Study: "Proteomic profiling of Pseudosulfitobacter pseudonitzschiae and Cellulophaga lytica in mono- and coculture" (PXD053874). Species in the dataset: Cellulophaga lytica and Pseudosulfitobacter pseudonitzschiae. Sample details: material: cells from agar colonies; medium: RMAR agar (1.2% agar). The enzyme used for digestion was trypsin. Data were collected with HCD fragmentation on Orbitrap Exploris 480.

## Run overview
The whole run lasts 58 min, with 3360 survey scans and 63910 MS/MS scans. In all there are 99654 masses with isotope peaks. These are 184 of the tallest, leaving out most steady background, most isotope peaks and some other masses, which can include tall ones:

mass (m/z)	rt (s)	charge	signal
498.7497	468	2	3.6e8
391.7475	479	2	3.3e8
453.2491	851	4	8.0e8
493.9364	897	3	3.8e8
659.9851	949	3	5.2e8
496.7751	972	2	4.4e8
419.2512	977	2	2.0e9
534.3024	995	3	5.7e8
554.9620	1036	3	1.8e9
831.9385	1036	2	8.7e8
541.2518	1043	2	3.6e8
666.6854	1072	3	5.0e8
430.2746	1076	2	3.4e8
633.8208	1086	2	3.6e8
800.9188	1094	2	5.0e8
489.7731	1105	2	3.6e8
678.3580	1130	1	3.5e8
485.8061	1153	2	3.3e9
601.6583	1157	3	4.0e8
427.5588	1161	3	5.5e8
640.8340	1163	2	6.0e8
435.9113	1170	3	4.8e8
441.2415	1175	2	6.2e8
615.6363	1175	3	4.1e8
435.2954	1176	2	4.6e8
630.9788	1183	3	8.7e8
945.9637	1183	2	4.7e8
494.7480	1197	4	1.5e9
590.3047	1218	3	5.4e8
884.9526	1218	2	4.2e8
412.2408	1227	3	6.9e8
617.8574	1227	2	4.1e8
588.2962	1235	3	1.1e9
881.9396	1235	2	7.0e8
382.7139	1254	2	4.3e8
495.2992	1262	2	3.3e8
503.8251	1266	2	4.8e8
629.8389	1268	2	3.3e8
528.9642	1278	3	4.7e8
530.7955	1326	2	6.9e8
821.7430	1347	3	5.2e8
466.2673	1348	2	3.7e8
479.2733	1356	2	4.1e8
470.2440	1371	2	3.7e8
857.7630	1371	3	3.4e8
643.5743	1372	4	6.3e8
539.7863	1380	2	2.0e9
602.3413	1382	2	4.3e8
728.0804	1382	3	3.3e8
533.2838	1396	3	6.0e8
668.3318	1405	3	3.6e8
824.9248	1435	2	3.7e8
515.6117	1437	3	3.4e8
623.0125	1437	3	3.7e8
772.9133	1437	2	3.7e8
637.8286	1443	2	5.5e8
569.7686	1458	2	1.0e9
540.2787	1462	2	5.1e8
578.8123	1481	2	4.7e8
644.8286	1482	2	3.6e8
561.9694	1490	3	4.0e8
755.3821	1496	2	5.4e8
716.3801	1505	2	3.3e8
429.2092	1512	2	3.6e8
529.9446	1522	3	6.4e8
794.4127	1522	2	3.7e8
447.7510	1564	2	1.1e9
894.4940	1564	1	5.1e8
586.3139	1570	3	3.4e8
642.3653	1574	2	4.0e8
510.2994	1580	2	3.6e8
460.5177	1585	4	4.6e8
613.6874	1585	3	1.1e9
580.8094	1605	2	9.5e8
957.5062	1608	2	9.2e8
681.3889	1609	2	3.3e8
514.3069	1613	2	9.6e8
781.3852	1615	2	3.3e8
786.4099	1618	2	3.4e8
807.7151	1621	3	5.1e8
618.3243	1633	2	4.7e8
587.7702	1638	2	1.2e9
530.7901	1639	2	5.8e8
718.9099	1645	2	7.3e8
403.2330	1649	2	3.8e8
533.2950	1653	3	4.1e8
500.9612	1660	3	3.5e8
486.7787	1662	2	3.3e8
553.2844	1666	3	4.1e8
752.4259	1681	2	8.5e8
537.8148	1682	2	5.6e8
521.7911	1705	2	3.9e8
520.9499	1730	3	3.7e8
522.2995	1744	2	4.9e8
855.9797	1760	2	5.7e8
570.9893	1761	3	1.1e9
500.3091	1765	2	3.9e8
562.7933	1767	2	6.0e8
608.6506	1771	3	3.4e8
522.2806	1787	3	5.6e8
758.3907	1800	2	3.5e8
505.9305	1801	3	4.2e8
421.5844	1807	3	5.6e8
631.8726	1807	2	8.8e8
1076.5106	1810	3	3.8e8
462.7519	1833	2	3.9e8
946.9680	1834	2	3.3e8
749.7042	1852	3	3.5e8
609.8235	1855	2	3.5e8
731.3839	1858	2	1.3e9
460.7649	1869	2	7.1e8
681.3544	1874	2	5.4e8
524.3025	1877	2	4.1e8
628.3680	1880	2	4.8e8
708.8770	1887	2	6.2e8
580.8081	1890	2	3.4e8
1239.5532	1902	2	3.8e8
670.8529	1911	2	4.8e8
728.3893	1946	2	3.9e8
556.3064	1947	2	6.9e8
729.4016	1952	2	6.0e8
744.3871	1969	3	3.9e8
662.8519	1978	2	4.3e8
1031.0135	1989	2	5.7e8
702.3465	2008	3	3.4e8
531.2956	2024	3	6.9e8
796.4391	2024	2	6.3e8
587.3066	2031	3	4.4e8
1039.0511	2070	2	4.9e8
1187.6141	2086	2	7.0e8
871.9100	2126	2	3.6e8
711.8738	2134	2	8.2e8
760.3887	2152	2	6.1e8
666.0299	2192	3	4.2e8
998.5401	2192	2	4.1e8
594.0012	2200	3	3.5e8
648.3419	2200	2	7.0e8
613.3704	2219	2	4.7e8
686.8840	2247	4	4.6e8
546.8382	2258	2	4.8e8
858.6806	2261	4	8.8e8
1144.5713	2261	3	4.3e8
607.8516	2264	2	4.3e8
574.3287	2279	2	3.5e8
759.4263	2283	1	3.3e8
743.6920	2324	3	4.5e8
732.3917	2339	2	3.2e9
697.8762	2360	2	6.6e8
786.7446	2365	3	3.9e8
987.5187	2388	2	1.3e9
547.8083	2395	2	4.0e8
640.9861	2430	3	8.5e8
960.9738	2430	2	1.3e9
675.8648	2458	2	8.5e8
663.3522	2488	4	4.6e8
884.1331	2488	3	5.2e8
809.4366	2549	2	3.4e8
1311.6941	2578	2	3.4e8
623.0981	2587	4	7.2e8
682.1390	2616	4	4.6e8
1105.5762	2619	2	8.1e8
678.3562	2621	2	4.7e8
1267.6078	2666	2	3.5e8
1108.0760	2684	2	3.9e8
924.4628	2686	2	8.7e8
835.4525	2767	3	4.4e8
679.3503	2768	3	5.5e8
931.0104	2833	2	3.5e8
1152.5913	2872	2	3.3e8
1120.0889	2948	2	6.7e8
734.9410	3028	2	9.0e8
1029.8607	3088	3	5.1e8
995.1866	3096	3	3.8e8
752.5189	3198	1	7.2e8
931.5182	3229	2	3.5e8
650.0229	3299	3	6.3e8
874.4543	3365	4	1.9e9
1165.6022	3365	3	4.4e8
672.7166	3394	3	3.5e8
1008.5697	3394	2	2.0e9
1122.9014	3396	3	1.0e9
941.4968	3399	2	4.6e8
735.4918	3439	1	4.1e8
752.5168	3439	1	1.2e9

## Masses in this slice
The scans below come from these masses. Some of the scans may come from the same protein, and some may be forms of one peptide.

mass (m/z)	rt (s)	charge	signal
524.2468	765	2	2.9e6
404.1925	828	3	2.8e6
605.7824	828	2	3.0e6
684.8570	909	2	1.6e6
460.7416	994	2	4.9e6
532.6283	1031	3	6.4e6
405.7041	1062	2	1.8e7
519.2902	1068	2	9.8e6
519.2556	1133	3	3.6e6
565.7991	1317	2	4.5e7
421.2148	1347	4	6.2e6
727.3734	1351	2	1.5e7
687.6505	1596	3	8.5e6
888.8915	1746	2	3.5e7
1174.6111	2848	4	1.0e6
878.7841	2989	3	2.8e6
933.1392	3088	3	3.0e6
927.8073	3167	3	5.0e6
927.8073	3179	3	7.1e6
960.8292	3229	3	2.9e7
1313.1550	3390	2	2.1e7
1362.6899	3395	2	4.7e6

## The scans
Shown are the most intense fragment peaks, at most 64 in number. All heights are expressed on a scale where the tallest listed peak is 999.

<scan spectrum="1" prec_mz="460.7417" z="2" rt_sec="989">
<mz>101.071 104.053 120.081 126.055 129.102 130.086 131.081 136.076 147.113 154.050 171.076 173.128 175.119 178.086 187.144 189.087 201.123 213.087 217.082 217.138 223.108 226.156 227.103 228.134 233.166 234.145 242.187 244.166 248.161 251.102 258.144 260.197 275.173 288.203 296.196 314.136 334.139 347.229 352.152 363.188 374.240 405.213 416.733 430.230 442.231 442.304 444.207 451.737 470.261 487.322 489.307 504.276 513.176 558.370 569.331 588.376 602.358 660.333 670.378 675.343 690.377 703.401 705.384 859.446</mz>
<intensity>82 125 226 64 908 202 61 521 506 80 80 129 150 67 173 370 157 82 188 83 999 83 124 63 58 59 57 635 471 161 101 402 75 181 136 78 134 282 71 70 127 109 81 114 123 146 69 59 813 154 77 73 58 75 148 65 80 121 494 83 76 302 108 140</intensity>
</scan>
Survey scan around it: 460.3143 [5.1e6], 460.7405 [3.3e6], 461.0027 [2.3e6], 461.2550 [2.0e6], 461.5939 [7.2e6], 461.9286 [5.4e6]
Likeliest peptide: SYTVPEPK
Confidence: 0.99
Source protein: ribose-phosphate diphosphokinase (Celly_1774, F0RBH5)
Assigned peaks: 129.10 (y_1-H2O) | 130.09 (y_1-NH3) | 136.08 (imm. Y) | 147.11 (y_1) | 223.11 (a_2) | 226.16 (y_2-H2O) | 244.17 (y_2) | 251.10 (b_2) | 334.14 (b_3-H2O) | 352.15 (b_3) | 451.74 (prec-H2O++) | 470.26 (y_4) | 569.33 (y_5) | 670.38 (y_6)

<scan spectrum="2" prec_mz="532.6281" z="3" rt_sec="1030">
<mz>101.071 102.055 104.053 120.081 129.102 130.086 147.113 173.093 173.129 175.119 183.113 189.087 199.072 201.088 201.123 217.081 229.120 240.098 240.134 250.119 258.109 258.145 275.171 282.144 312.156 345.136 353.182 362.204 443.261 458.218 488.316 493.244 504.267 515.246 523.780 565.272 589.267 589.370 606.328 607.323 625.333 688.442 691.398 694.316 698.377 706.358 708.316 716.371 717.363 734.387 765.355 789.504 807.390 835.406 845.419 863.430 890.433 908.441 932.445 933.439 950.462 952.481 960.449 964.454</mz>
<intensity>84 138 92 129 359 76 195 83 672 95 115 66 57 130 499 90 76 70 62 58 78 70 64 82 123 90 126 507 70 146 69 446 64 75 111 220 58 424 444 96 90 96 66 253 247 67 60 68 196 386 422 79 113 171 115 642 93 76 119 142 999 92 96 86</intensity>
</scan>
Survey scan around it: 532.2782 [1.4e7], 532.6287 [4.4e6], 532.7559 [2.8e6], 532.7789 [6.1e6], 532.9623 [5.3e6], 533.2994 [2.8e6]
Likeliest peptide: TVKESFDTVTNKVK
Confidence: 0.90
Source protein: Phage shock protein C, PspC (Celly_2502, F0RI38)
Assigned peaks: 102.06 (imm. E) | 120.08 (imm. F) | 129.10 (y_1-H2O) | 130.09 (y_1-NH3) | 147.11 (y_1) | 173.13 (a_2) | 183.11 (b_2-H2O) | 201.12 (b_2) | 443.26 (internal-VTNK) | 488.32 (y_4) | 589.37 (y_5) | 625.33 (y_11-H2O++) | 688.44 (y_6) | 698.38 (y_12++) | 716.37 (b_13-H2O++) | 807.39 (b_7) | 890.43 (b_8-H2O) | 908.44 (b_8)

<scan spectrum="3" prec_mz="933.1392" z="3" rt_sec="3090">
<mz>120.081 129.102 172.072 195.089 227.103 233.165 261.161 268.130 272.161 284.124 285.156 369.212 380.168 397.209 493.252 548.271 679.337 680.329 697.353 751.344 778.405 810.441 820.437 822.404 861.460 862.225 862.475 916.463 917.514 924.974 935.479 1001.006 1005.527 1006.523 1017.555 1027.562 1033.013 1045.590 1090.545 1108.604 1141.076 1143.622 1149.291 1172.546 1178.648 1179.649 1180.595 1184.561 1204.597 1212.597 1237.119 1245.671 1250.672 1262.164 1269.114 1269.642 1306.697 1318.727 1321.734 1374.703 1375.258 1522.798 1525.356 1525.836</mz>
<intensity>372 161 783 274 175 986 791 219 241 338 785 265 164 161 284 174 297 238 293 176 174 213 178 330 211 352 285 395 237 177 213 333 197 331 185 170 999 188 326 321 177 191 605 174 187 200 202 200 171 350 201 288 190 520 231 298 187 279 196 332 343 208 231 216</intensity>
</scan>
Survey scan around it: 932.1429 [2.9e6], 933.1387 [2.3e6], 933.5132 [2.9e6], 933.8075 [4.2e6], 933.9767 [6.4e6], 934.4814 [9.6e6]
Likeliest peptide: FIIGSTNPSSENLMEMLLM(+15.99)LDAAKR
Confidence: 0.50
Not ruled out: FIIGSTNPSSENLMEM(+15.99)LLMLDAAKR [0.05]
The peaks do not settle the modification site.
Source protein: ribose-phosphate diphosphokinase (Celly_1774, F0RBH5), if the peptide is right
Assigned peaks, taking the likeliest candidate: 120.08 (imm. F) | 233.17 (a_2) | 261.16 (b_2) | 820.44 (y_7) | 1033.01 (y_18++) | 1212.60 (y_22++) | 1269.11 (y_23++) | 1306.70 (y_11)

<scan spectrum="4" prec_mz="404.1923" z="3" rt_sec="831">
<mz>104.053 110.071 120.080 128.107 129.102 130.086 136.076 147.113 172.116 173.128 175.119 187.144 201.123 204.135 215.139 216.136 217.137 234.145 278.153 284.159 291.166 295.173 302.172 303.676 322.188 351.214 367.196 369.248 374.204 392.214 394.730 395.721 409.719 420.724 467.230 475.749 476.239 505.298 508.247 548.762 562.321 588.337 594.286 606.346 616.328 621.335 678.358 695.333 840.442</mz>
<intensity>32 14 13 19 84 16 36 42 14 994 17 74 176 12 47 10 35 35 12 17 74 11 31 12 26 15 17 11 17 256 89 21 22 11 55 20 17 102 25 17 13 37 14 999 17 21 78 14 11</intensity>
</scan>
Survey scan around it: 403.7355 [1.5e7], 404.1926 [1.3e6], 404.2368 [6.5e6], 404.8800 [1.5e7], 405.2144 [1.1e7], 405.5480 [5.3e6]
Likeliest peptide: NYDRPENFR
Confidence: 0.90
Source protein: Phage shock protein C, PspC (Celly_2502, F0RI38)
Assigned peaks: 120.08 (imm. F) | 136.08 (imm. Y) | 175.12 (y_1) | 322.19 (y_2) | 409.72 (y_6++) | 467.23 (y_7++) | 548.76 (y_8++)
Likely co-fragmented peptide: SITITGSK, charge 2, m/z 403.74; its peaks: 147.11 (y_1) | 201.12 (b_2) | 234.15 (y_2) | 291.17 (y_3) | 302.17 (b_3) | 392.21 (y_4) | 505.30 (y_5) | 606.35 (y_6)

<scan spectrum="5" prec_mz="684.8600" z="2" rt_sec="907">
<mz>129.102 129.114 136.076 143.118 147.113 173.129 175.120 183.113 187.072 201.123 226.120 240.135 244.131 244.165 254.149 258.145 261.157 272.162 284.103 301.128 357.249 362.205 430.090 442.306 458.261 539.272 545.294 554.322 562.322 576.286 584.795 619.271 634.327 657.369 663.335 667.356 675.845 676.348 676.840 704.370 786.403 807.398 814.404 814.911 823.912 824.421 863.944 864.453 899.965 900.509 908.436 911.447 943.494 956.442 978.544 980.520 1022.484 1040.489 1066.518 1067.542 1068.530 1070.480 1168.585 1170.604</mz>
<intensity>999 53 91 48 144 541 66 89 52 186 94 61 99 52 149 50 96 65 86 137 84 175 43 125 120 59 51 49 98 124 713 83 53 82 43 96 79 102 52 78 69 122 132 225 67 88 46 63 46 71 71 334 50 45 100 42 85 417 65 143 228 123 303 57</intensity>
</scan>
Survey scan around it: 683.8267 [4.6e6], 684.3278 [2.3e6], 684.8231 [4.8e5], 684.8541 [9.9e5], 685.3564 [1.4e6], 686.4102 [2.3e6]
Relative to scan 2, this peptide measures about 227.16 Da lighter. Recurring here: scan 2's b_2, b_7, b_8 and y_1. Shifted by that mass, divided by the ion's charge: that scan's y_4 to 261.16 (y_2 here), y_5 to 362.21 (y_3 here), y_12++ to 584.80 (y_10++ here).
Likeliest peptide: TVKESFDTVTNK
Confidence: 0.90
Source protein: Phage shock protein C, PspC (Celly_2502, F0RI38)
Assigned peaks: 129.10 (y_1-H2O) | 147.11 (y_1) | 173.13 (a_2) | 183.11 (b_2-H2O) | 201.12 (b_2) | 240.14 (internal-KE-H2O) | 244.13 (y_2-NH3) | 258.15 (internal-KE) | 261.16 (y_2) | 362.21 (y_3) | 458.26 (b_4) | 545.29 (b_5) | 562.32 (y_5) | 576.29 (y_10-NH3++) | 584.80 (y_10++) | 634.33 (y_11++) | 675.85 (prec-H2O++) | 676.35 (prec-NH3++) | 807.40 (b_7) | 824.42 (y_7) | 908.44 (b_8) | 911.45 (y_8) | 1022.48 (y_9-H2O) | 1040.49 (y_9) | 1168.59 (y_10)

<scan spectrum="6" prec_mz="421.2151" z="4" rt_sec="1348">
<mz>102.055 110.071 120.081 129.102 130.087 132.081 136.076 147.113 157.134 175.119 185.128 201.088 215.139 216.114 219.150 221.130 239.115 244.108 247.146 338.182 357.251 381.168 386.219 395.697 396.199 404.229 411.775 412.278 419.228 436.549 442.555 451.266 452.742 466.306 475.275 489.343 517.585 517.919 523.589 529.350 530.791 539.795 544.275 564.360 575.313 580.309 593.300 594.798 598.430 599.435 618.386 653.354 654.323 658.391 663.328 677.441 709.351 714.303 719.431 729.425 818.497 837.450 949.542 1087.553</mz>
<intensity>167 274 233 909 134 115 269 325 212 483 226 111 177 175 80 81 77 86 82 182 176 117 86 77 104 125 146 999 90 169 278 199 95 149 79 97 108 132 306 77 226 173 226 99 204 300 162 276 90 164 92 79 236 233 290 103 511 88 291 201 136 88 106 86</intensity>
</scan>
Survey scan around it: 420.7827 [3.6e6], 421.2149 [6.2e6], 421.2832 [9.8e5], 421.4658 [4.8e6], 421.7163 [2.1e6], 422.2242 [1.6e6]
Likeliest peptide: IGWHTSYKEEIYR
Confidence: 0.99
Source protein: Phage shock protein C, PspC (Celly_2502, F0RI38)
Assigned peaks: 102.06 (imm. E) | 110.07 (imm. H) | 136.08 (imm. Y) | 175.12 (y_1) | 338.18 (y_2) | 381.17 (internal-GWH) | 419.23 (y_6++) | 442.56 (y_10+++) | 451.27 (y_3) | 523.59 (y_12+++) | 544.28 (y_8++) | 580.31 (y_4) | 594.80 (y_9++) | 654.32 (y_10-H2O++) | 663.33 (y_10++) | 709.35 (y_5) | 837.45 (y_6) | 1087.55 (y_8)

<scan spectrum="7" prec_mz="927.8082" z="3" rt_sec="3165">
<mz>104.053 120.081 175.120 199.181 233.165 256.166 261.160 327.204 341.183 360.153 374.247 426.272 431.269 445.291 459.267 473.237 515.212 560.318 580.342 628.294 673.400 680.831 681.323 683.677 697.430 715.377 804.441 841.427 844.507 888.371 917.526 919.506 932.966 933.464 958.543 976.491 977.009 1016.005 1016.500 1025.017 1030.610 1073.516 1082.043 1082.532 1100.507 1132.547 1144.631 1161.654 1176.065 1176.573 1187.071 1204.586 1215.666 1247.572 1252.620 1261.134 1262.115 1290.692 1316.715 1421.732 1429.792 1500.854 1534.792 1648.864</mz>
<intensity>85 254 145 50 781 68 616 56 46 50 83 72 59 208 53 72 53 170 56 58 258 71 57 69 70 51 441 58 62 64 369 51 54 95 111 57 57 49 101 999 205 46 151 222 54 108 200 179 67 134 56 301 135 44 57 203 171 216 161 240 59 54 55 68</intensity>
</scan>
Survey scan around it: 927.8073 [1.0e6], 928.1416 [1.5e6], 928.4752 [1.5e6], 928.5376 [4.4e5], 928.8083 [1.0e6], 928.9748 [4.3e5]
Likeliest peptide: FIIGSTNPSSENLMEMLLMLDAAKR
Confidence: 0.99
Source protein: ribose-phosphate diphosphokinase (Celly_1774, F0RBH5)
Assigned peaks: 104.05 (imm. M) | 120.08 (imm. F) | 175.12 (y_1) | 233.17 (a_2) | 261.16 (b_2) | 360.15 (internal-GSTN) | 374.25 (b_3) | 431.27 (b_4) | 445.29 (y_4) | 459.27 (y_8++) | 515.21 (internal-PSSEN) | 560.32 (y_5) | 628.29 (internal-PSSENL) | 673.40 (y_6) | 715.38 (b_7-H2O) | 804.44 (y_7) | 917.53 (y_8) | 932.97 (y_16++) | 933.46 (y_16++ isotope) | 976.49 (y_17++) | 1016.01 (y_18-H2O++) | 1016.50 (y_18-NH3++) | 1025.02 (y_18++) | 1030.61 (y_9) | 1073.52 (y_19-NH3++) | 1082.04 (y_19++) | 1132.55 (y_20++) | 1144.63 (y_10-NH3) | 1161.65 (y_10) | 1176.07 (y_21++) | 1176.57 (y_21++ isotope) | 1204.59 (y_22++) | 1252.62 (y_23-NH3++) | 1261.13 (y_23++) | 1290.69 (y_11) | 1421.73 (y_12) | 1648.86 (y_14)

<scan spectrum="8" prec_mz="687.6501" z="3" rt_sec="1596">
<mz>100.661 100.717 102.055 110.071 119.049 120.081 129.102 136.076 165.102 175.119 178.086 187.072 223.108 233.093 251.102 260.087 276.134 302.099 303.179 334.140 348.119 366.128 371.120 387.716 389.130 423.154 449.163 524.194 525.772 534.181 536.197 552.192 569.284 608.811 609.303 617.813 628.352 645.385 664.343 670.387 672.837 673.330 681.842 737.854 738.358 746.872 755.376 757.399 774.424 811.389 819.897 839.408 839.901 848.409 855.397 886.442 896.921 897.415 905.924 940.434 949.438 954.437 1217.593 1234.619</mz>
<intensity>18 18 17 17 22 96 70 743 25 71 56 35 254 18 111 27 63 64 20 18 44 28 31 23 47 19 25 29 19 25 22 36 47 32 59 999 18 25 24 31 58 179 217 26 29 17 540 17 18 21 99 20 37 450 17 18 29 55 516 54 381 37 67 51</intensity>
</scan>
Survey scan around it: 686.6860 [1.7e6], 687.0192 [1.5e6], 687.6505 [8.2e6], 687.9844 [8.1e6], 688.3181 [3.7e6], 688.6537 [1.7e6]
Likeliest peptide: YSDGEFQPSFEESVRGAR
Confidence: 0.99
Source protein: ribose-phosphate diphosphokinase (Celly_1774, F0RBH5)
Assigned peaks: 102.06 (imm. E) | 120.08 (imm. F) | 136.08 (imm. Y) | 175.12 (y_1) | 187.07 (internal-GE) | 223.11 (a_2) | 233.09 (b_2-H2O) | 251.10 (b_2) | 260.09 (internal-SDG) | 276.13 (internal-FQ) | 302.10 (internal-DGE) | 303.18 (y_3) | 334.14 (internal-GEF) | 348.12 (b_3-H2O) | 366.13 (b_3) | 387.72 (y_7++) | 389.13 (internal-SDGE) | 423.15 (b_4) | 525.77 (y_9++) | 534.18 (b_5-H2O) | 552.19 (b_5) | 569.28 (y_10++) | 608.81 (y_11-H2O++) | 609.30 (y_11-NH3++) | 617.81 (y_11++) | 628.35 (y_6-NH3) | 645.39 (y_6) | 672.84 (y_12-H2O++) | 673.33 (y_12-NH3++) | 681.84 (y_12++) | 746.87 (y_13-NH3++) | 755.38 (y_13++) | 757.40 (y_7-NH3) | 774.42 (y_7) | 811.39 (y_14-NH3++) | 819.90 (y_14++) | 839.41 (y_15-H2O++) | 839.90 (y_15-NH3++) | 848.41 (y_15++) | 886.44 (y_8-NH3) | 896.92 (y_16-H2O++) | 897.42 (y_16-NH3++) | 905.92 (y_16++) | 940.43 (y_17-H2O++) | 949.44 (y_17++) | 1217.59 (y_11-NH3) | 1234.62 (y_11)

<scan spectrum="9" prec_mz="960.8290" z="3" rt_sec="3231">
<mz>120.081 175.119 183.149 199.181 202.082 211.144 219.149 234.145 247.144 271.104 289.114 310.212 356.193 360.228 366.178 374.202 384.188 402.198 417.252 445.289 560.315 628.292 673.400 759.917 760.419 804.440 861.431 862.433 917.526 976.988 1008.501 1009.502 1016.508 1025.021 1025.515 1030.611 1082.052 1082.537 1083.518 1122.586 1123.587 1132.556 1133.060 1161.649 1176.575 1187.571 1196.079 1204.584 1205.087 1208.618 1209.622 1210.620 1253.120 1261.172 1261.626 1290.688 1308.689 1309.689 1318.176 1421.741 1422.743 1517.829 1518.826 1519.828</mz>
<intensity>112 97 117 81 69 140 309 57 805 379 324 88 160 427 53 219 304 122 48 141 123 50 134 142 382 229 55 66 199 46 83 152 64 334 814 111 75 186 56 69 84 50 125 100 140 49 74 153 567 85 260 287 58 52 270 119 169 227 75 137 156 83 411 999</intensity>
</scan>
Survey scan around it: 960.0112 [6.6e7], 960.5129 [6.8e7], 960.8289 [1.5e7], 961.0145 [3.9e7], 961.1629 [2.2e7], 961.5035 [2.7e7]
Against scan 7, this peptide measures about 99.06 Da heavier. Shared peaks include scan 7's y_8, y_9, y_10, y_11, y_12, y_18++, y_20++ and y_22++. Moved by the same mass: that scan's b_2 to 360.23 (b_3 here).
Likeliest peptide: VFIIGSTNPSSENLMEMLLMLDAAKR
Confidence: 0.99
Source protein: ribose-phosphate diphosphokinase (Celly_1774, F0RBH5)
Assigned peaks: 120.08 (imm. F) | 175.12 (y_1) | 219.15 (a_2) | 247.14 (b_2) | 360.23 (b_3) | 445.29 (y_4) | 560.32 (y_5) | 628.29 (internal-PSSENL) | 673.40 (y_6) | 804.44 (y_7) | 917.53 (y_8) | 1016.51 (y_18-NH3++) | 1025.02 (y_18++) | 1030.61 (y_9) | 1132.56 (y_20++) | 1133.06 (y_20++ isotope) | 1161.65 (y_10) | 1196.08 (y_22-NH3++) | 1204.58 (y_22++) | 1290.69 (y_11) | 1421.74 (y_12) | 1422.74 (y_12 isotope)
Likely co-fragmented peptide: SGGSIPIVSLFEQELQSK, charge 2, m/z 960.01; its peaks: 202.08 (b_3) | 234.15 (y_2) | 289.11 (b_4) | 402.20 (b_5) | 861.43 (y_7) | 1008.50 (y_8) | 1208.62 (y_10) | 1517.83 (y_13)

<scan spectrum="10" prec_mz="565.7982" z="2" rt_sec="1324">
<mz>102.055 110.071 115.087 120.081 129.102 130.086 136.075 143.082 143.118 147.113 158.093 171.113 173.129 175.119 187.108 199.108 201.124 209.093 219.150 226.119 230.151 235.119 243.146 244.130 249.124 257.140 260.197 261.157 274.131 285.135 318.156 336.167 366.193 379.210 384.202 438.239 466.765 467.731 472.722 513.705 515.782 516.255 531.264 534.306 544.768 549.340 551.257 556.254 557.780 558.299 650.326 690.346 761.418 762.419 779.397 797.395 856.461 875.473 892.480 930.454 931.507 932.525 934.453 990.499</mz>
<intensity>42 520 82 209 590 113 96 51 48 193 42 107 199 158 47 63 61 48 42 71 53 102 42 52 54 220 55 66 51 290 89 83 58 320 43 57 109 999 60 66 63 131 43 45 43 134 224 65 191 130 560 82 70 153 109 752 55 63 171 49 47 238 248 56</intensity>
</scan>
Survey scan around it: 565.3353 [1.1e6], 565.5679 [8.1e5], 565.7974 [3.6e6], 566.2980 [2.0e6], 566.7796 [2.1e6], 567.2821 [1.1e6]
Likeliest peptide: not identified

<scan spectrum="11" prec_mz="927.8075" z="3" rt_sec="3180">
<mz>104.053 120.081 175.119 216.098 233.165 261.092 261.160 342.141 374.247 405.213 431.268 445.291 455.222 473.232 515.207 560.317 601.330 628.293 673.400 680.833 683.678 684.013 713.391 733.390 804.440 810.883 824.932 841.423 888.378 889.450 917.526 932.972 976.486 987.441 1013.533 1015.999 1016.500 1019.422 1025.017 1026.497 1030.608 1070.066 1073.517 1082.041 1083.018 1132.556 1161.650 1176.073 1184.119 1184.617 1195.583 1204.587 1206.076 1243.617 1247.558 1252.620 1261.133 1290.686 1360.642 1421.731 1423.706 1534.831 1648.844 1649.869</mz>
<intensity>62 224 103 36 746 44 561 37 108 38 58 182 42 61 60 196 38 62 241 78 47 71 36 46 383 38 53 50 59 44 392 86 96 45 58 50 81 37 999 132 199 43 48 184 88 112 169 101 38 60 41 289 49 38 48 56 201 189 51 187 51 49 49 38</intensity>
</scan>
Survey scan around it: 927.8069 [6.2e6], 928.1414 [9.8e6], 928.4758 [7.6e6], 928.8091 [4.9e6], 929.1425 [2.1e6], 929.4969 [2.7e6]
The same precursor as scan 7 and at about the same time. Recurring here: scan 7's y_16++, y_17++, y_18++, y_19++, y_20++, y_21++, y_22++ and y_23++.
Likeliest peptide: FIIGSTNPSSENLMEMLLMLDAAKR
Confidence: 0.99
Source protein: ribose-phosphate diphosphokinase (Celly_1774, F0RBH5)
Assigned peaks: 104.05 (imm. M) | 120.08 (imm. F) | 175.12 (y_1) | 216.10 (internal-TN) | 233.17 (a_2) | 261.09 (internal-ME) | 261.16 (b_2) | 374.25 (b_3) | 431.27 (b_4) | 445.29 (y_4) | 515.21 (internal-PSSEN) | 560.32 (y_5) | 601.33 (b_6-H2O) | 628.29 (internal-PSSENL) | 673.40 (y_6) | 733.39 (b_7) | 804.44 (y_7) | 824.93 (y_14++) | 889.45 (y_15++) | 917.53 (y_8) | 932.97 (y_16++) | 976.49 (y_17++) | 1016.00 (y_18-H2O++) | 1016.50 (y_18-NH3++) | 1025.02 (y_18++) | 1030.61 (y_9) | 1073.52 (y_19-NH3++) | 1082.04 (y_19++) | 1132.56 (y_20++) | 1161.65 (y_10) | 1176.07 (y_21++) | 1195.58 (y_22-H2O++) | 1204.59 (y_22++) | 1252.62 (y_23-NH3++) | 1261.13 (y_23++) | 1290.69 (y_11) | 1421.73 (y_12) | 1534.83 (y_13) | 1648.84 (y_14)

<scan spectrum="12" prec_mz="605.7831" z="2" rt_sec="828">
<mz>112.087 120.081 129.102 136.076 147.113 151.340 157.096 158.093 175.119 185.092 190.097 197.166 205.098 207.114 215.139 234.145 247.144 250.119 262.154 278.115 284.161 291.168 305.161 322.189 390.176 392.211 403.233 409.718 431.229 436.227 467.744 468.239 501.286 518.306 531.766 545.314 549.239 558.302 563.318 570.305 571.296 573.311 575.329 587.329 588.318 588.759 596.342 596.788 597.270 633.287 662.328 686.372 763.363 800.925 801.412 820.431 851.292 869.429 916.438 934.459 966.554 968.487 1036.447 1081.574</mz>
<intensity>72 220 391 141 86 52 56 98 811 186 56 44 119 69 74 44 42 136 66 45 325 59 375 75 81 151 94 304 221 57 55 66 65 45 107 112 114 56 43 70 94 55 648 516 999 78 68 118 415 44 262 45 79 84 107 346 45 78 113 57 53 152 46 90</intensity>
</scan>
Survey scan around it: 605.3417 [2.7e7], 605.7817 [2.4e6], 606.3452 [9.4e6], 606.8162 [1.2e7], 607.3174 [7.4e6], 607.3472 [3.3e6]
The same neutral mass as scan 4, in a different charge state and at about the same time. Recurring here: scan 4's y_1, y_2 and y_6++.
Likeliest peptide: NYDRPENFR
Confidence: 0.99
Source protein: Phage shock protein C, PspC (Celly_2502, F0RI38)
Assigned peaks: 112.09 (imm. R-NH3) | 120.08 (imm. F) | 136.08 (imm. Y) | 158.09 (y_1-NH3) | 175.12 (y_1) | 250.12 (a_2) | 278.12 (b_2) | 305.16 (y_2-NH3) | 322.19 (y_2) | 409.72 (y_6++) | 436.23 (y_3) | 549.24 (b_4) | 596.79 (prec-H2O++) | 597.27 (prec-NH3++) | 662.33 (y_5) | 801.41 (y_6-NH3) | 916.44 (y_7-NH3) | 1036.45 (b_8)

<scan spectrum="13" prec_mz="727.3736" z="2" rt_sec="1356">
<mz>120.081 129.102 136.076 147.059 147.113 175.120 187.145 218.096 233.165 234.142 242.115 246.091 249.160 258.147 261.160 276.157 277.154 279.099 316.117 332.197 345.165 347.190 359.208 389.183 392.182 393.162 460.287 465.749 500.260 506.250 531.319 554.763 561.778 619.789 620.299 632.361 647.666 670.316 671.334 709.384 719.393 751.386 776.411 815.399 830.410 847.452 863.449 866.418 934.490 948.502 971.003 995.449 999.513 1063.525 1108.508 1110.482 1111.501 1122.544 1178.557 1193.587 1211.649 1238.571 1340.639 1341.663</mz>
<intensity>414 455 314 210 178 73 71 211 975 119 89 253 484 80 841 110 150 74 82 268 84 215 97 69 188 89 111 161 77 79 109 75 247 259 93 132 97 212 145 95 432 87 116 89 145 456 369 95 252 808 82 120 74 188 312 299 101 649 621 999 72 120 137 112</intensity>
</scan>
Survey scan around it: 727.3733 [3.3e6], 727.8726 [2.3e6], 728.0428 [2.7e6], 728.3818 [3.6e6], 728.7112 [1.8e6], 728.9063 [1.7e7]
Likeliest peptide: IFAC[+71.0371]TQSTALAEK
Confidence: 0.90
Source protein: ribose-phosphate diphosphokinase (Celly_1774, F0RBH5)
Assigned peaks: 120.08 (imm. F) | 129.10 (y_1-H2O) | 147.11 (y_1) | 218.10 (internal-AC[+71.0371]-CO) | 233.17 (a_2) | 246.09 (internal-AC[+71.0371]) | 258.15 (y_2-H2O) | 261.16 (b_2) | 276.16 (y_2) | 332.20 (b_3) | 347.19 (y_3) | 393.16 (internal-FAC[+71.0371]) | 465.75 (y_9-H2O++) | 506.25 (b_4) | 531.32 (y_5) | 561.78 (y_10++) | 632.36 (y_6) | 719.39 (y_7) | 847.45 (y_8) | 948.50 (y_9) | 1122.54 (y_10) | 1193.59 (y_11) | 1340.64 (y_12)
Likely co-fragmented peptide: LYDEASNSDLISK, charge 2, m/z 727.86; its peaks: 277.15 (b_2) | 392.18 (b_3) | 776.41 (y_7) | 863.45 (y_8) | 934.49 (y_9) | 1063.53 (y_10) | 1178.56 (y_11)

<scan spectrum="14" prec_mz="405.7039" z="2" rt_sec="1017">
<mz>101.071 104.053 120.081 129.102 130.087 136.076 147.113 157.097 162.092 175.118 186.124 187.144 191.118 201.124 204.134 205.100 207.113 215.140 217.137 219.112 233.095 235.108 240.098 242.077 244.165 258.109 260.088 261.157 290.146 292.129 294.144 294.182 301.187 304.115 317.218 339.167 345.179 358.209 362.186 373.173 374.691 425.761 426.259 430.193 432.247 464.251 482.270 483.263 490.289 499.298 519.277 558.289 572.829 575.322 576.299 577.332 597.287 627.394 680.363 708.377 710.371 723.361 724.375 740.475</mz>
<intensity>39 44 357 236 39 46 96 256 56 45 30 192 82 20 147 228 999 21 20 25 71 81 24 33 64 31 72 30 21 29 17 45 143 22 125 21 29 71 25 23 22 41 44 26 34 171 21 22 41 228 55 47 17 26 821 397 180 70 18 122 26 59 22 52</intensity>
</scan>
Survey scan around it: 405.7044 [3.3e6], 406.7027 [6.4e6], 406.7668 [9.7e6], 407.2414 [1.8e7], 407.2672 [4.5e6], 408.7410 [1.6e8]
Likeliest peptide: SFGSDLGK
Confidence: 0.99
Source protein: ribose-phosphate diphosphokinase (Celly_1774, F0RBH5)
Assigned peaks: 120.08 (imm. F) | 129.10 (y_1-H2O) | 130.09 (y_1-NH3) | 147.11 (y_1) | 186.12 (y_2-H2O) | 204.13 (y_2) | 207.11 (a_2) | 235.11 (b_2) | 242.08 (internal-GSD-H2O) | 260.09 (internal-GSD) | 292.13 (b_3) | 317.22 (y_3) | 362.19 (y_7++) | 373.17 (internal-GSDL) | 432.25 (y_4) | 519.28 (y_5) | 558.29 (y_6-H2O) | 576.30 (y_6) | 723.36 (y_7)
Likely co-fragmented peptide: TMIYGPK, charge 2, m/z 405.21; its peaks: 233.10 (b_2) | 244.17 (y_2) | 301.19 (y_3) | 464.25 (y_4) | 577.33 (y_5) | 708.38 (y_6)

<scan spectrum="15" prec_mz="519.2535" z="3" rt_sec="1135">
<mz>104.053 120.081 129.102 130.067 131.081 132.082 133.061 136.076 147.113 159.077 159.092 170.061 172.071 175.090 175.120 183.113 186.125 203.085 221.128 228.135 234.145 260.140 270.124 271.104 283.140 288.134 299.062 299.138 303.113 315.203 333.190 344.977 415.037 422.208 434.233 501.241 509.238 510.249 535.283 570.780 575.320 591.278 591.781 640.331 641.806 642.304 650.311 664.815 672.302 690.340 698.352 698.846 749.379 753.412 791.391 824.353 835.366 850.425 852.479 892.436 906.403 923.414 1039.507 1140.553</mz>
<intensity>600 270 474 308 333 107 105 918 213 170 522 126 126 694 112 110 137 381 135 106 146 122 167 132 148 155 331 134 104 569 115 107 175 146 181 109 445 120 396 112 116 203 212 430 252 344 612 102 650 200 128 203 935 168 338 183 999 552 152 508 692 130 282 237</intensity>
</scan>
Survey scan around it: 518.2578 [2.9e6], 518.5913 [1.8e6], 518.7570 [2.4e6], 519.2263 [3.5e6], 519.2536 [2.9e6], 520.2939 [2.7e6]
Likeliest peptide: INGMTFTTDENGKK
Confidence: 0.99
Source protein: Phage shock protein C, PspC (Celly_2502, F0RI38)
Assigned peaks: 104.05 (imm. M) | 120.08 (imm. F) | 129.10 (y_1-H2O) | 147.11 (y_1) | 228.14 (b_2) | 315.20 (y_3-NH3) | 570.78 (y_10++) | 575.32 (y_5) | 664.82 (y_12++) | 690.34 (y_6) | 791.39 (y_7) | 892.44 (y_8) | 1039.51 (y_9) | 1140.55 (y_10)
Likely co-fragmented peptide: MAYYSGMSK, charge 2, m/z 519.23; its peaks: 203.09 (b_2) | 234.15 (y_2) | 422.21 (y_4) | 509.24 (y_5) | 672.30 (y_6) | 835.37 (y_7) | 906.40 (y_8)

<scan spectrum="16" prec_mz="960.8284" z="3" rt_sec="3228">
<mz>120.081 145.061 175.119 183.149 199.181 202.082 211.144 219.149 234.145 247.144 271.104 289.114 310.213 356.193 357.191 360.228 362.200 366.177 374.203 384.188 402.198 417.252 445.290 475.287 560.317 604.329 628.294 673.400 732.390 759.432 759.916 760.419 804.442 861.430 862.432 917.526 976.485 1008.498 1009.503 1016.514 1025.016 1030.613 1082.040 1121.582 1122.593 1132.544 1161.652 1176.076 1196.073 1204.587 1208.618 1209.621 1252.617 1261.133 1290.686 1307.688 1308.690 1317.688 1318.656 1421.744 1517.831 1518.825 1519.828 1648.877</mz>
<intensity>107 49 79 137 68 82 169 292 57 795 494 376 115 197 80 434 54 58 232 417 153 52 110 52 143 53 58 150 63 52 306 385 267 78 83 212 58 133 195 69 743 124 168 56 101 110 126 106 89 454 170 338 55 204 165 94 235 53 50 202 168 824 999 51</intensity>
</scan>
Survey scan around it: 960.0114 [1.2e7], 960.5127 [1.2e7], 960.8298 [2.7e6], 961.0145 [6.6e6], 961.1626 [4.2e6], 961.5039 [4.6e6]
Same precursor as scan 9 and at about the same time. Shared peaks include that scan's y_7, y_8, y_9, y_10, y_11, y_12, y_18++ and y_22++.
Likeliest peptide: VFIIGSTNPSSENLMEMLLMLDAAKR
Confidence: 0.99
Source protein: ribose-phosphate diphosphokinase (Celly_1774, F0RBH5)
Assigned peaks: 120.08 (imm. F) | 175.12 (y_1) | 219.15 (a_2) | 247.14 (b_2) | 360.23 (b_3) | 445.29 (y_4) | 560.32 (y_5) | 628.29 (internal-PSSENL) | 673.40 (y_6) | 804.44 (y_7) | 917.53 (y_8) | 976.49 (y_17++) | 1016.51 (y_18-NH3++) | 1025.02 (y_18++) | 1030.61 (y_9) | 1082.04 (y_19++) | 1161.65 (y_10) | 1176.08 (y_21++) | 1196.07 (y_22-NH3++) | 1204.59 (y_22++) | 1252.62 (y_23-NH3++) | 1261.13 (y_23++) | 1290.69 (y_11) | 1317.69 (y_24++) | 1421.74 (y_12) | 1648.88 (y_14)
Likely co-fragmented peptide: SGGSIPIVSLFEQELQSK, charge 2, m/z 960.01; its peaks: 145.06 (b_2) | 202.08 (b_3) | 234.15 (y_2) | 289.11 (b_4) | 402.20 (b_5) | 475.29 (y_4) | 604.33 (y_5) | 732.39 (y_6) | 861.43 (y_7) | 1008.50 (y_8) | 1121.58 (y_9) | 1208.62 (y_10) | 1307.69 (y_11) | 1517.83 (y_13)

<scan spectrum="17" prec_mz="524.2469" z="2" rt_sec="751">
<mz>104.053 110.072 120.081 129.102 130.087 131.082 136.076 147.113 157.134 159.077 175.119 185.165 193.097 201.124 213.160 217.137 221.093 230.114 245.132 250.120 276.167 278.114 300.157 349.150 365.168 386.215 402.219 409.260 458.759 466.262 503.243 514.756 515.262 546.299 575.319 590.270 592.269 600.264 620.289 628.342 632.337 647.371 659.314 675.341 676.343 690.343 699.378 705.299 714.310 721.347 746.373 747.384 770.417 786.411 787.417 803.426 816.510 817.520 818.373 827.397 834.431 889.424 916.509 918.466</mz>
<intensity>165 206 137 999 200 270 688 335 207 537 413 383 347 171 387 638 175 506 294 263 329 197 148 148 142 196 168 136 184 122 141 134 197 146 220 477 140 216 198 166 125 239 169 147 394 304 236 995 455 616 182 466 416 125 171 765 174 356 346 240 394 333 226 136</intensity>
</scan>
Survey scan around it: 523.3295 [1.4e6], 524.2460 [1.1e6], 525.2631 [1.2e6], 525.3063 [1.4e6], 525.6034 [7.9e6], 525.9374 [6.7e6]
Likeliest peptide: not identified

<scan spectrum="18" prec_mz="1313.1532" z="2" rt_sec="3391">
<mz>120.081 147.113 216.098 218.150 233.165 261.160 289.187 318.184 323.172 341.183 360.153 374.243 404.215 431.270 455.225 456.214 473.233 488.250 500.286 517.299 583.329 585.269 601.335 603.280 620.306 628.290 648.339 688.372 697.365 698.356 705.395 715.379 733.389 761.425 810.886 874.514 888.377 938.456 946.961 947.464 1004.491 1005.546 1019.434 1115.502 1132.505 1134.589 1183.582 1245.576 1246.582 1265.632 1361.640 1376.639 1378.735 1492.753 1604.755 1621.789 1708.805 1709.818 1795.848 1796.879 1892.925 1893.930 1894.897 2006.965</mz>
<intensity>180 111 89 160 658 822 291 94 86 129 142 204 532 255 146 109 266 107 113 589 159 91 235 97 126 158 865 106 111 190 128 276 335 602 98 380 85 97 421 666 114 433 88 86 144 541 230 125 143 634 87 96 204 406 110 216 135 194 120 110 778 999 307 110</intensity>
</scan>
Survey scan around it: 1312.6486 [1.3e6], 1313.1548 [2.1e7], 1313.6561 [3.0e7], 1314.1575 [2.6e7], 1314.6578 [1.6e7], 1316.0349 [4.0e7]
Compared with scan 11, this peptide measures about 156.11 Da lighter. Shared peaks include scan 11's b_2, b_3, b_4 and b_7. Shifted by that mass: scan 11's y_4 to 289.19 (y_3 here), y_5 to 404.22 (y_4 here), y_6 to 517.30 (y_5 here), y_7 to 648.34 (y_6 here), y_8 to 761.43 (y_7 here).
Likeliest peptide: FIIGSTNPSSENLMEMLLMLDAAK
Confidence: 0.99
Source protein: ribose-phosphate diphosphokinase (Celly_1774, F0RBH5)
Assigned peaks: 120.08 (imm. F) | 147.11 (y_1) | 216.10 (internal-TN) | 218.15 (y_2) | 233.17 (a_2) | 261.16 (b_2) | 289.19 (y_3) | 360.15 (internal-GSTN) | 374.24 (b_3) | 404.22 (y_4) | 431.27 (b_4) | 500.29 (b_5-H2O) | 517.30 (y_5) | 601.34 (b_6-H2O) | 648.34 (y_6) | 705.40 (a_7) | 715.38 (b_7-H2O) | 733.39 (b_7) | 761.43 (y_7) | 874.51 (y_8) | 938.46 (y_17-NH3++) | 946.96 (y_17++) | 947.46 (y_17++ isotope) | 1004.49 (b_10) | 1005.55 (y_9) | 1134.59 (y_10) | 1265.63 (y_11) | 1378.74 (y_12) | 1492.75 (y_13) | 1604.76 (y_14-NH3) | 1621.79 (y_14) | 1795.85 (y_16) | 1892.93 (y_17) | 1893.93 (y_17 isotope) | 2006.97 (y_18)

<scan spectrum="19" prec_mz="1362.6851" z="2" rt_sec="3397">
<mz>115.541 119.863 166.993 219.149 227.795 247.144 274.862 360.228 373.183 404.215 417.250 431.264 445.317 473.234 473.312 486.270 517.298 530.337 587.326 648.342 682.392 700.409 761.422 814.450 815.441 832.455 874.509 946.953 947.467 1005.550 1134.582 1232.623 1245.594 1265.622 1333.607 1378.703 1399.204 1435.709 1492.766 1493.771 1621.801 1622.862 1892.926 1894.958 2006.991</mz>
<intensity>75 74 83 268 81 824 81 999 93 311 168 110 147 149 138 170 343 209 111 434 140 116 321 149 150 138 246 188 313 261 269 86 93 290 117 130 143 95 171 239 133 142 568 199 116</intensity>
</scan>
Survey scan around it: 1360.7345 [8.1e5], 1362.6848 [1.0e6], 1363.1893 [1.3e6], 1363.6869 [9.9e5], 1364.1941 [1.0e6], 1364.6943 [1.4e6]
Relative to scan 18, the neutral mass is about 99.06 Da heavier. The peaks in common include scan 18's y_9, y_10, y_11, y_13, y_14, y_17, y_17++ and y_18. Shifted by that mass: that scan's b_2 to 360.23 (b_3 here), b_3 to 473.31 (b_4 here), b_4 to 530.34 (b_5 here), b_7 to 832.46 (b_8 here).
Likeliest peptide: VFIIGSTNPSSENLMEMLLMLDAAK
Confidence: 0.99
Source protein: ribose-phosphate diphosphokinase (Celly_1774, F0RBH5)
Assigned peaks: 219.15 (a_2) | 247.14 (b_2) | 360.23 (b_3) | 404.22 (y_4) | 431.26 (internal-FIIG) | 445.32 (a_4) | 473.31 (b_4) | 517.30 (y_5) | 530.34 (b_5) | 648.34 (y_6) | 700.41 (b_7-H2O) | 761.42 (y_7) | 814.45 (b_8-H2O) | 815.44 (b_8-NH3) | 832.46 (b_8) | 874.51 (y_8) | 946.95 (y_17++) | 1005.55 (y_9) | 1134.58 (y_10) | 1232.62 (b_12) | 1265.62 (y_11) | 1378.70 (y_12) | 1492.77 (y_13) | 1493.77 (y_13 isotope) | 1621.80 (y_14) | 1892.93 (y_17) | 2006.99 (y_18)

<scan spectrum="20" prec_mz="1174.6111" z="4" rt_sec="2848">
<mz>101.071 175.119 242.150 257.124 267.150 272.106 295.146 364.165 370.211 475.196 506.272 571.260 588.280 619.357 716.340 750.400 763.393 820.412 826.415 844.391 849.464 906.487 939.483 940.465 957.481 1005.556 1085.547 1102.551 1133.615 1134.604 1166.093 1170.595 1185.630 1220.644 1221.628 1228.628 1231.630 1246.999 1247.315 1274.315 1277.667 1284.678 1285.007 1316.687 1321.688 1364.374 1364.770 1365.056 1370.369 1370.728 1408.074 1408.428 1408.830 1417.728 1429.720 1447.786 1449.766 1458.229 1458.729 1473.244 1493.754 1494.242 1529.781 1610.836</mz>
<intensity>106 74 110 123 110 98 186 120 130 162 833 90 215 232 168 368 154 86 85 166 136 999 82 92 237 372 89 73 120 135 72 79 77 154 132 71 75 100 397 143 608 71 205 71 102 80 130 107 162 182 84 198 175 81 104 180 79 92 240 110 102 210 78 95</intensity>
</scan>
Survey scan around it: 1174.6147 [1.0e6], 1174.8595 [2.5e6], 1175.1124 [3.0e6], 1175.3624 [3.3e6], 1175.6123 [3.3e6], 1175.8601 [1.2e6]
Likeliest peptide: unassigned

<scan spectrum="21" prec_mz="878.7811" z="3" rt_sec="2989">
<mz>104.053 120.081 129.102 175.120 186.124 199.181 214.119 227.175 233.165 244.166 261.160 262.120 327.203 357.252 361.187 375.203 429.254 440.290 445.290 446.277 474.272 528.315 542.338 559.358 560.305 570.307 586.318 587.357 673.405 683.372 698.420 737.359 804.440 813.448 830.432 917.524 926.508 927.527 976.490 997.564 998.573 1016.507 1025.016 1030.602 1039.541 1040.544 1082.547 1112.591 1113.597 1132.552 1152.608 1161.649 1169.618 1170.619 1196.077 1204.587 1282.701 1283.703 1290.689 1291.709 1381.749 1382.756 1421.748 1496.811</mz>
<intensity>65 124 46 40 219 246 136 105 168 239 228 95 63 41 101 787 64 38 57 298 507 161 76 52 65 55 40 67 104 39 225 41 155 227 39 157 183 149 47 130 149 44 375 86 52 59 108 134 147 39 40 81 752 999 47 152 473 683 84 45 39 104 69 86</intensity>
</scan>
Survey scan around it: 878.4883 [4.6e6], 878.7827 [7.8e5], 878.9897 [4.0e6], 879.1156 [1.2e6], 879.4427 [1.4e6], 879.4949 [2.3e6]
Against scan 11, the neutral mass is about 147.08 Da lighter. Shared peaks include scan 11's y_9, y_10, y_11, y_12, y_17++, y_18++, y_20++ and y_22++. Moved by the same mass: that scan's b_3 to 227.18 (b_2 here), b_7 to 586.32 (b_6 here).
Likeliest peptide: IIGSTNPSSENLMEMLLMLDAAKR
Confidence: 0.99
Source protein: ribose-phosphate diphosphokinase (Celly_1774, F0RBH5)
Assigned peaks: 104.05 (imm. M) | 175.12 (y_1) | 199.18 (a_2) | 227.18 (b_2) | 445.29 (y_4) | 560.31 (y_5) | 586.32 (b_6) | 673.41 (y_6) | 683.37 (b_7) | 804.44 (y_7) | 917.52 (y_8) | 976.49 (y_17++) | 1016.51 (y_18-NH3++) | 1025.02 (y_18++) | 1030.60 (y_9) | 1132.55 (y_20++) | 1161.65 (y_10) | 1196.08 (y_22-NH3++) | 1204.59 (y_22++) | 1290.69 (y_11) | 1421.75 (y_12)

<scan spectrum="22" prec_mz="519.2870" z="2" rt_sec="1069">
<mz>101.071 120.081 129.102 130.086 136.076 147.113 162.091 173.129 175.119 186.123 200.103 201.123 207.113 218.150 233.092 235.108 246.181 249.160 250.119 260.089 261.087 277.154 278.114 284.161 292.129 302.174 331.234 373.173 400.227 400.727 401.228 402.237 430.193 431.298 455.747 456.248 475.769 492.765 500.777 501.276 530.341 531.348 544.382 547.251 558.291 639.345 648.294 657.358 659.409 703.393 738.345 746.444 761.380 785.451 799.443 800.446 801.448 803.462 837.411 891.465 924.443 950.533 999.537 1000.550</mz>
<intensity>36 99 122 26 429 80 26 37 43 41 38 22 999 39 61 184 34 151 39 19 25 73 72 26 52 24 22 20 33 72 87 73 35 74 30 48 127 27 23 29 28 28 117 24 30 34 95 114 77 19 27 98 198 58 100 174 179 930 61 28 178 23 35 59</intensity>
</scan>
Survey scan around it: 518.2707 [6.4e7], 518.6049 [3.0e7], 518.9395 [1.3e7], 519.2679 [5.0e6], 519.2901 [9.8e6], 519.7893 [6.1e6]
Relative to scan 14, this peptide measures about 227.17 Da heavier. The peaks in common include that scan's b_2, b_3 and y_1. Shifted by that mass: that scan's y_2 to 431.30 (y_4 here), y_3 to 544.38 (y_5 here), y_4 to 659.41 (y_6 here), y_5 to 746.44 (y_7 here), y_6 to 803.46 (y_8 here).
Likeliest peptide: SFGSDLGKVK
Confidence: 0.99
Source protein: ribose-phosphate diphosphokinase (Celly_1774, F0RBH5)
Assigned peaks: 120.08 (imm. F) | 129.10 (y_1-H2O) | 130.09 (y_1-NH3) | 147.11 (y_1) | 186.12 (internal-GK) | 207.11 (a_2) | 235.11 (b_2) | 246.18 (y_2) | 260.09 (internal-GSD) | 292.13 (b_3) | 373.17 (internal-GSDL) | 402.24 (y_8++) | 431.30 (y_4) | 475.77 (y_9++) | 544.38 (y_5) | 659.41 (y_6) | 746.44 (y_7) | 785.45 (y_8-H2O) | 803.46 (y_8) | 891.47 (b_9) | 950.53 (y_9)
Likely co-fragmented peptide: IYLTENER, charge 2, m/z 519.27; its peaks: 175.12 (y_1) | 277.15 (b_2) | 547.25 (y_4) | 648.29 (y_5) | 761.38 (y_6) | 924.44 (y_7)

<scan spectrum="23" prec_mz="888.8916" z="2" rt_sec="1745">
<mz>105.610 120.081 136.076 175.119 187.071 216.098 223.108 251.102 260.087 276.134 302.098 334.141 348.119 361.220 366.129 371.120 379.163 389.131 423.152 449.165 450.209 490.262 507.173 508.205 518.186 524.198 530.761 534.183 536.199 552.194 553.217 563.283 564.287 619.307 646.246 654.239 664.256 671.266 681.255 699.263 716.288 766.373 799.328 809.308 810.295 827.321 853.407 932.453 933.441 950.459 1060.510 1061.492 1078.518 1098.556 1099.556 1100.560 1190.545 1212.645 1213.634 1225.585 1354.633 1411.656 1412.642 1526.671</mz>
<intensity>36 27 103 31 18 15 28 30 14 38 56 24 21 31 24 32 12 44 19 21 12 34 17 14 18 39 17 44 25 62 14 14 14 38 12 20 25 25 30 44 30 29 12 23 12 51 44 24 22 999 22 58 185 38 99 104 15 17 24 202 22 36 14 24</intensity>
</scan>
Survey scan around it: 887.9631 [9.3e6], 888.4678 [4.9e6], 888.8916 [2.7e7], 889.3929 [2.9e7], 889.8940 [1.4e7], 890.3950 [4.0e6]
Against scan 8, this peptide measures about 284.16 Da lighter. The peaks in common include scan 8's b_2, b_3, b_4, b_5 and y_1. Moved by the same mass: scan 8's y_6 to 361.22 (y_3 here), y_7 to 490.26 (y_4 here), y_11 to 950.46 (y_8 here).
Likeliest peptide: YSDGEFQPSFEESVR
Confidence: 0.99
Source protein: ribose-phosphate diphosphokinase (Celly_1774, F0RBH5)
Assigned peaks: 120.08 (imm. F) | 136.08 (imm. Y) | 175.12 (y_1) | 187.07 (internal-GE) | 223.11 (a_2) | 251.10 (b_2) | 260.09 (internal-SDG) | 276.13 (internal-FQ) | 302.10 (internal-DGE) | 334.14 (internal-GEF) | 348.12 (b_3-H2O) | 361.22 (y_3) | 366.13 (b_3) | 389.13 (internal-SDGE) | 423.15 (b_4) | 449.17 (internal-DGEF) | 490.26 (y_4) | 524.20 (a_5) | 530.76 (y_9-H2O++) | 534.18 (b_5-H2O) | 552.19 (b_5) | 619.31 (y_5) | 671.27 (a_6) | 681.26 (b_6-H2O) | 699.26 (b_6) | 766.37 (y_6) | 799.33 (a_7) | 809.31 (b_7-H2O) | 810.30 (b_7-NH3) | 827.32 (b_7) | 853.41 (y_7) | 932.45 (y_8-H2O) | 950.46 (y_8) | 1060.51 (y_9-H2O) | 1061.49 (y_9-NH3) | 1078.52 (y_9) | 1225.59 (y_10) | 1354.63 (y_11) | 1411.66 (y_12) | 1526.67 (y_13)

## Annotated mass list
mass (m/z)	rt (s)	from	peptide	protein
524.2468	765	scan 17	no label	-
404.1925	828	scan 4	NYDRPENFR	Phage shock protein C, PspC (F0RI38)
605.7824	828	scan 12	NYDRPENFR	Phage shock protein C, PspC (F0RI38)
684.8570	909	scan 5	TVKESFDTVTNK	Phage shock protein C, PspC (F0RI38)
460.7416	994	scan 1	SYTVPEPK	ribose-phosphate diphosphokinase (F0RBH5)
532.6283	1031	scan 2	TVKESFDTVTNKVK	Phage shock protein C, PspC (F0RI38)
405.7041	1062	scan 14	SFGSDLGK	ribose-phosphate diphosphokinase (F0RBH5)
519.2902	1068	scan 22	SFGSDLGKVK	ribose-phosphate diphosphokinase (F0RBH5)
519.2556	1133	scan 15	INGMTFTTDENGKK	Phage shock protein C, PspC (F0RI38)
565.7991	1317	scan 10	no label	-
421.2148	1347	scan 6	IGWHTSYKEEIYR	Phage shock protein C, PspC (F0RI38)
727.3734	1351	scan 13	IFAC[+71.0371]TQSTALAEK	ribose-phosphate diphosphokinase (F0RBH5)
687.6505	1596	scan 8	YSDGEFQPSFEESVRGAR	ribose-phosphate diphosphokinase (F0RBH5)
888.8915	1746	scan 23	YSDGEFQPSFEESVR	ribose-phosphate diphosphokinase (F0RBH5)
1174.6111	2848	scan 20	no label	-
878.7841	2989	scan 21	IIGSTNPSSENLMEMLLMLDAAKR	ribose-phosphate diphosphokinase (F0RBH5)
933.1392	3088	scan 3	FIIGSTNPSSENLMEMLLM(+15.99)LDAAKR (uncertain)	ribose-phosphate diphosphokinase (F0RBH5), if the peptide is right
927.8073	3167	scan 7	FIIGSTNPSSENLMEMLLMLDAAKR	ribose-phosphate diphosphokinase (F0RBH5)
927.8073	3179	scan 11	FIIGSTNPSSENLMEMLLMLDAAKR	ribose-phosphate diphosphokinase (F0RBH5)
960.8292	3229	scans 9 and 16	VFIIGSTNPSSENLMEMLLMLDAAKR	ribose-phosphate diphosphokinase (F0RBH5)
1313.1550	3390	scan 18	FIIGSTNPSSENLMEMLLMLDAAK	ribose-phosphate diphosphokinase (F0RBH5)
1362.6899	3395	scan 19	VFIIGSTNPSSENLMEMLLMLDAAK	ribose-phosphate diphosphokinase (F0RBH5)

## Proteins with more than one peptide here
- Scans 1, 7, 8, 9, 11, 13, 14, 16, 18, 19, 21, 22 and 23: 11 peptides of ribose-phosphate diphosphokinase (Celly_1774, F0RBH5). These scans cover residues 2-22, 26-35 and 39-82 of its 313 residues. Scan 3 may belong here too.
- Scans 2, 4, 5, 6, 12 and 15: 5 peptides of Phage shock protein C, PspC (Celly_2502, F0RI38). These scans cover residues 184-197, 373-395 and 490-502 of its 580 residues.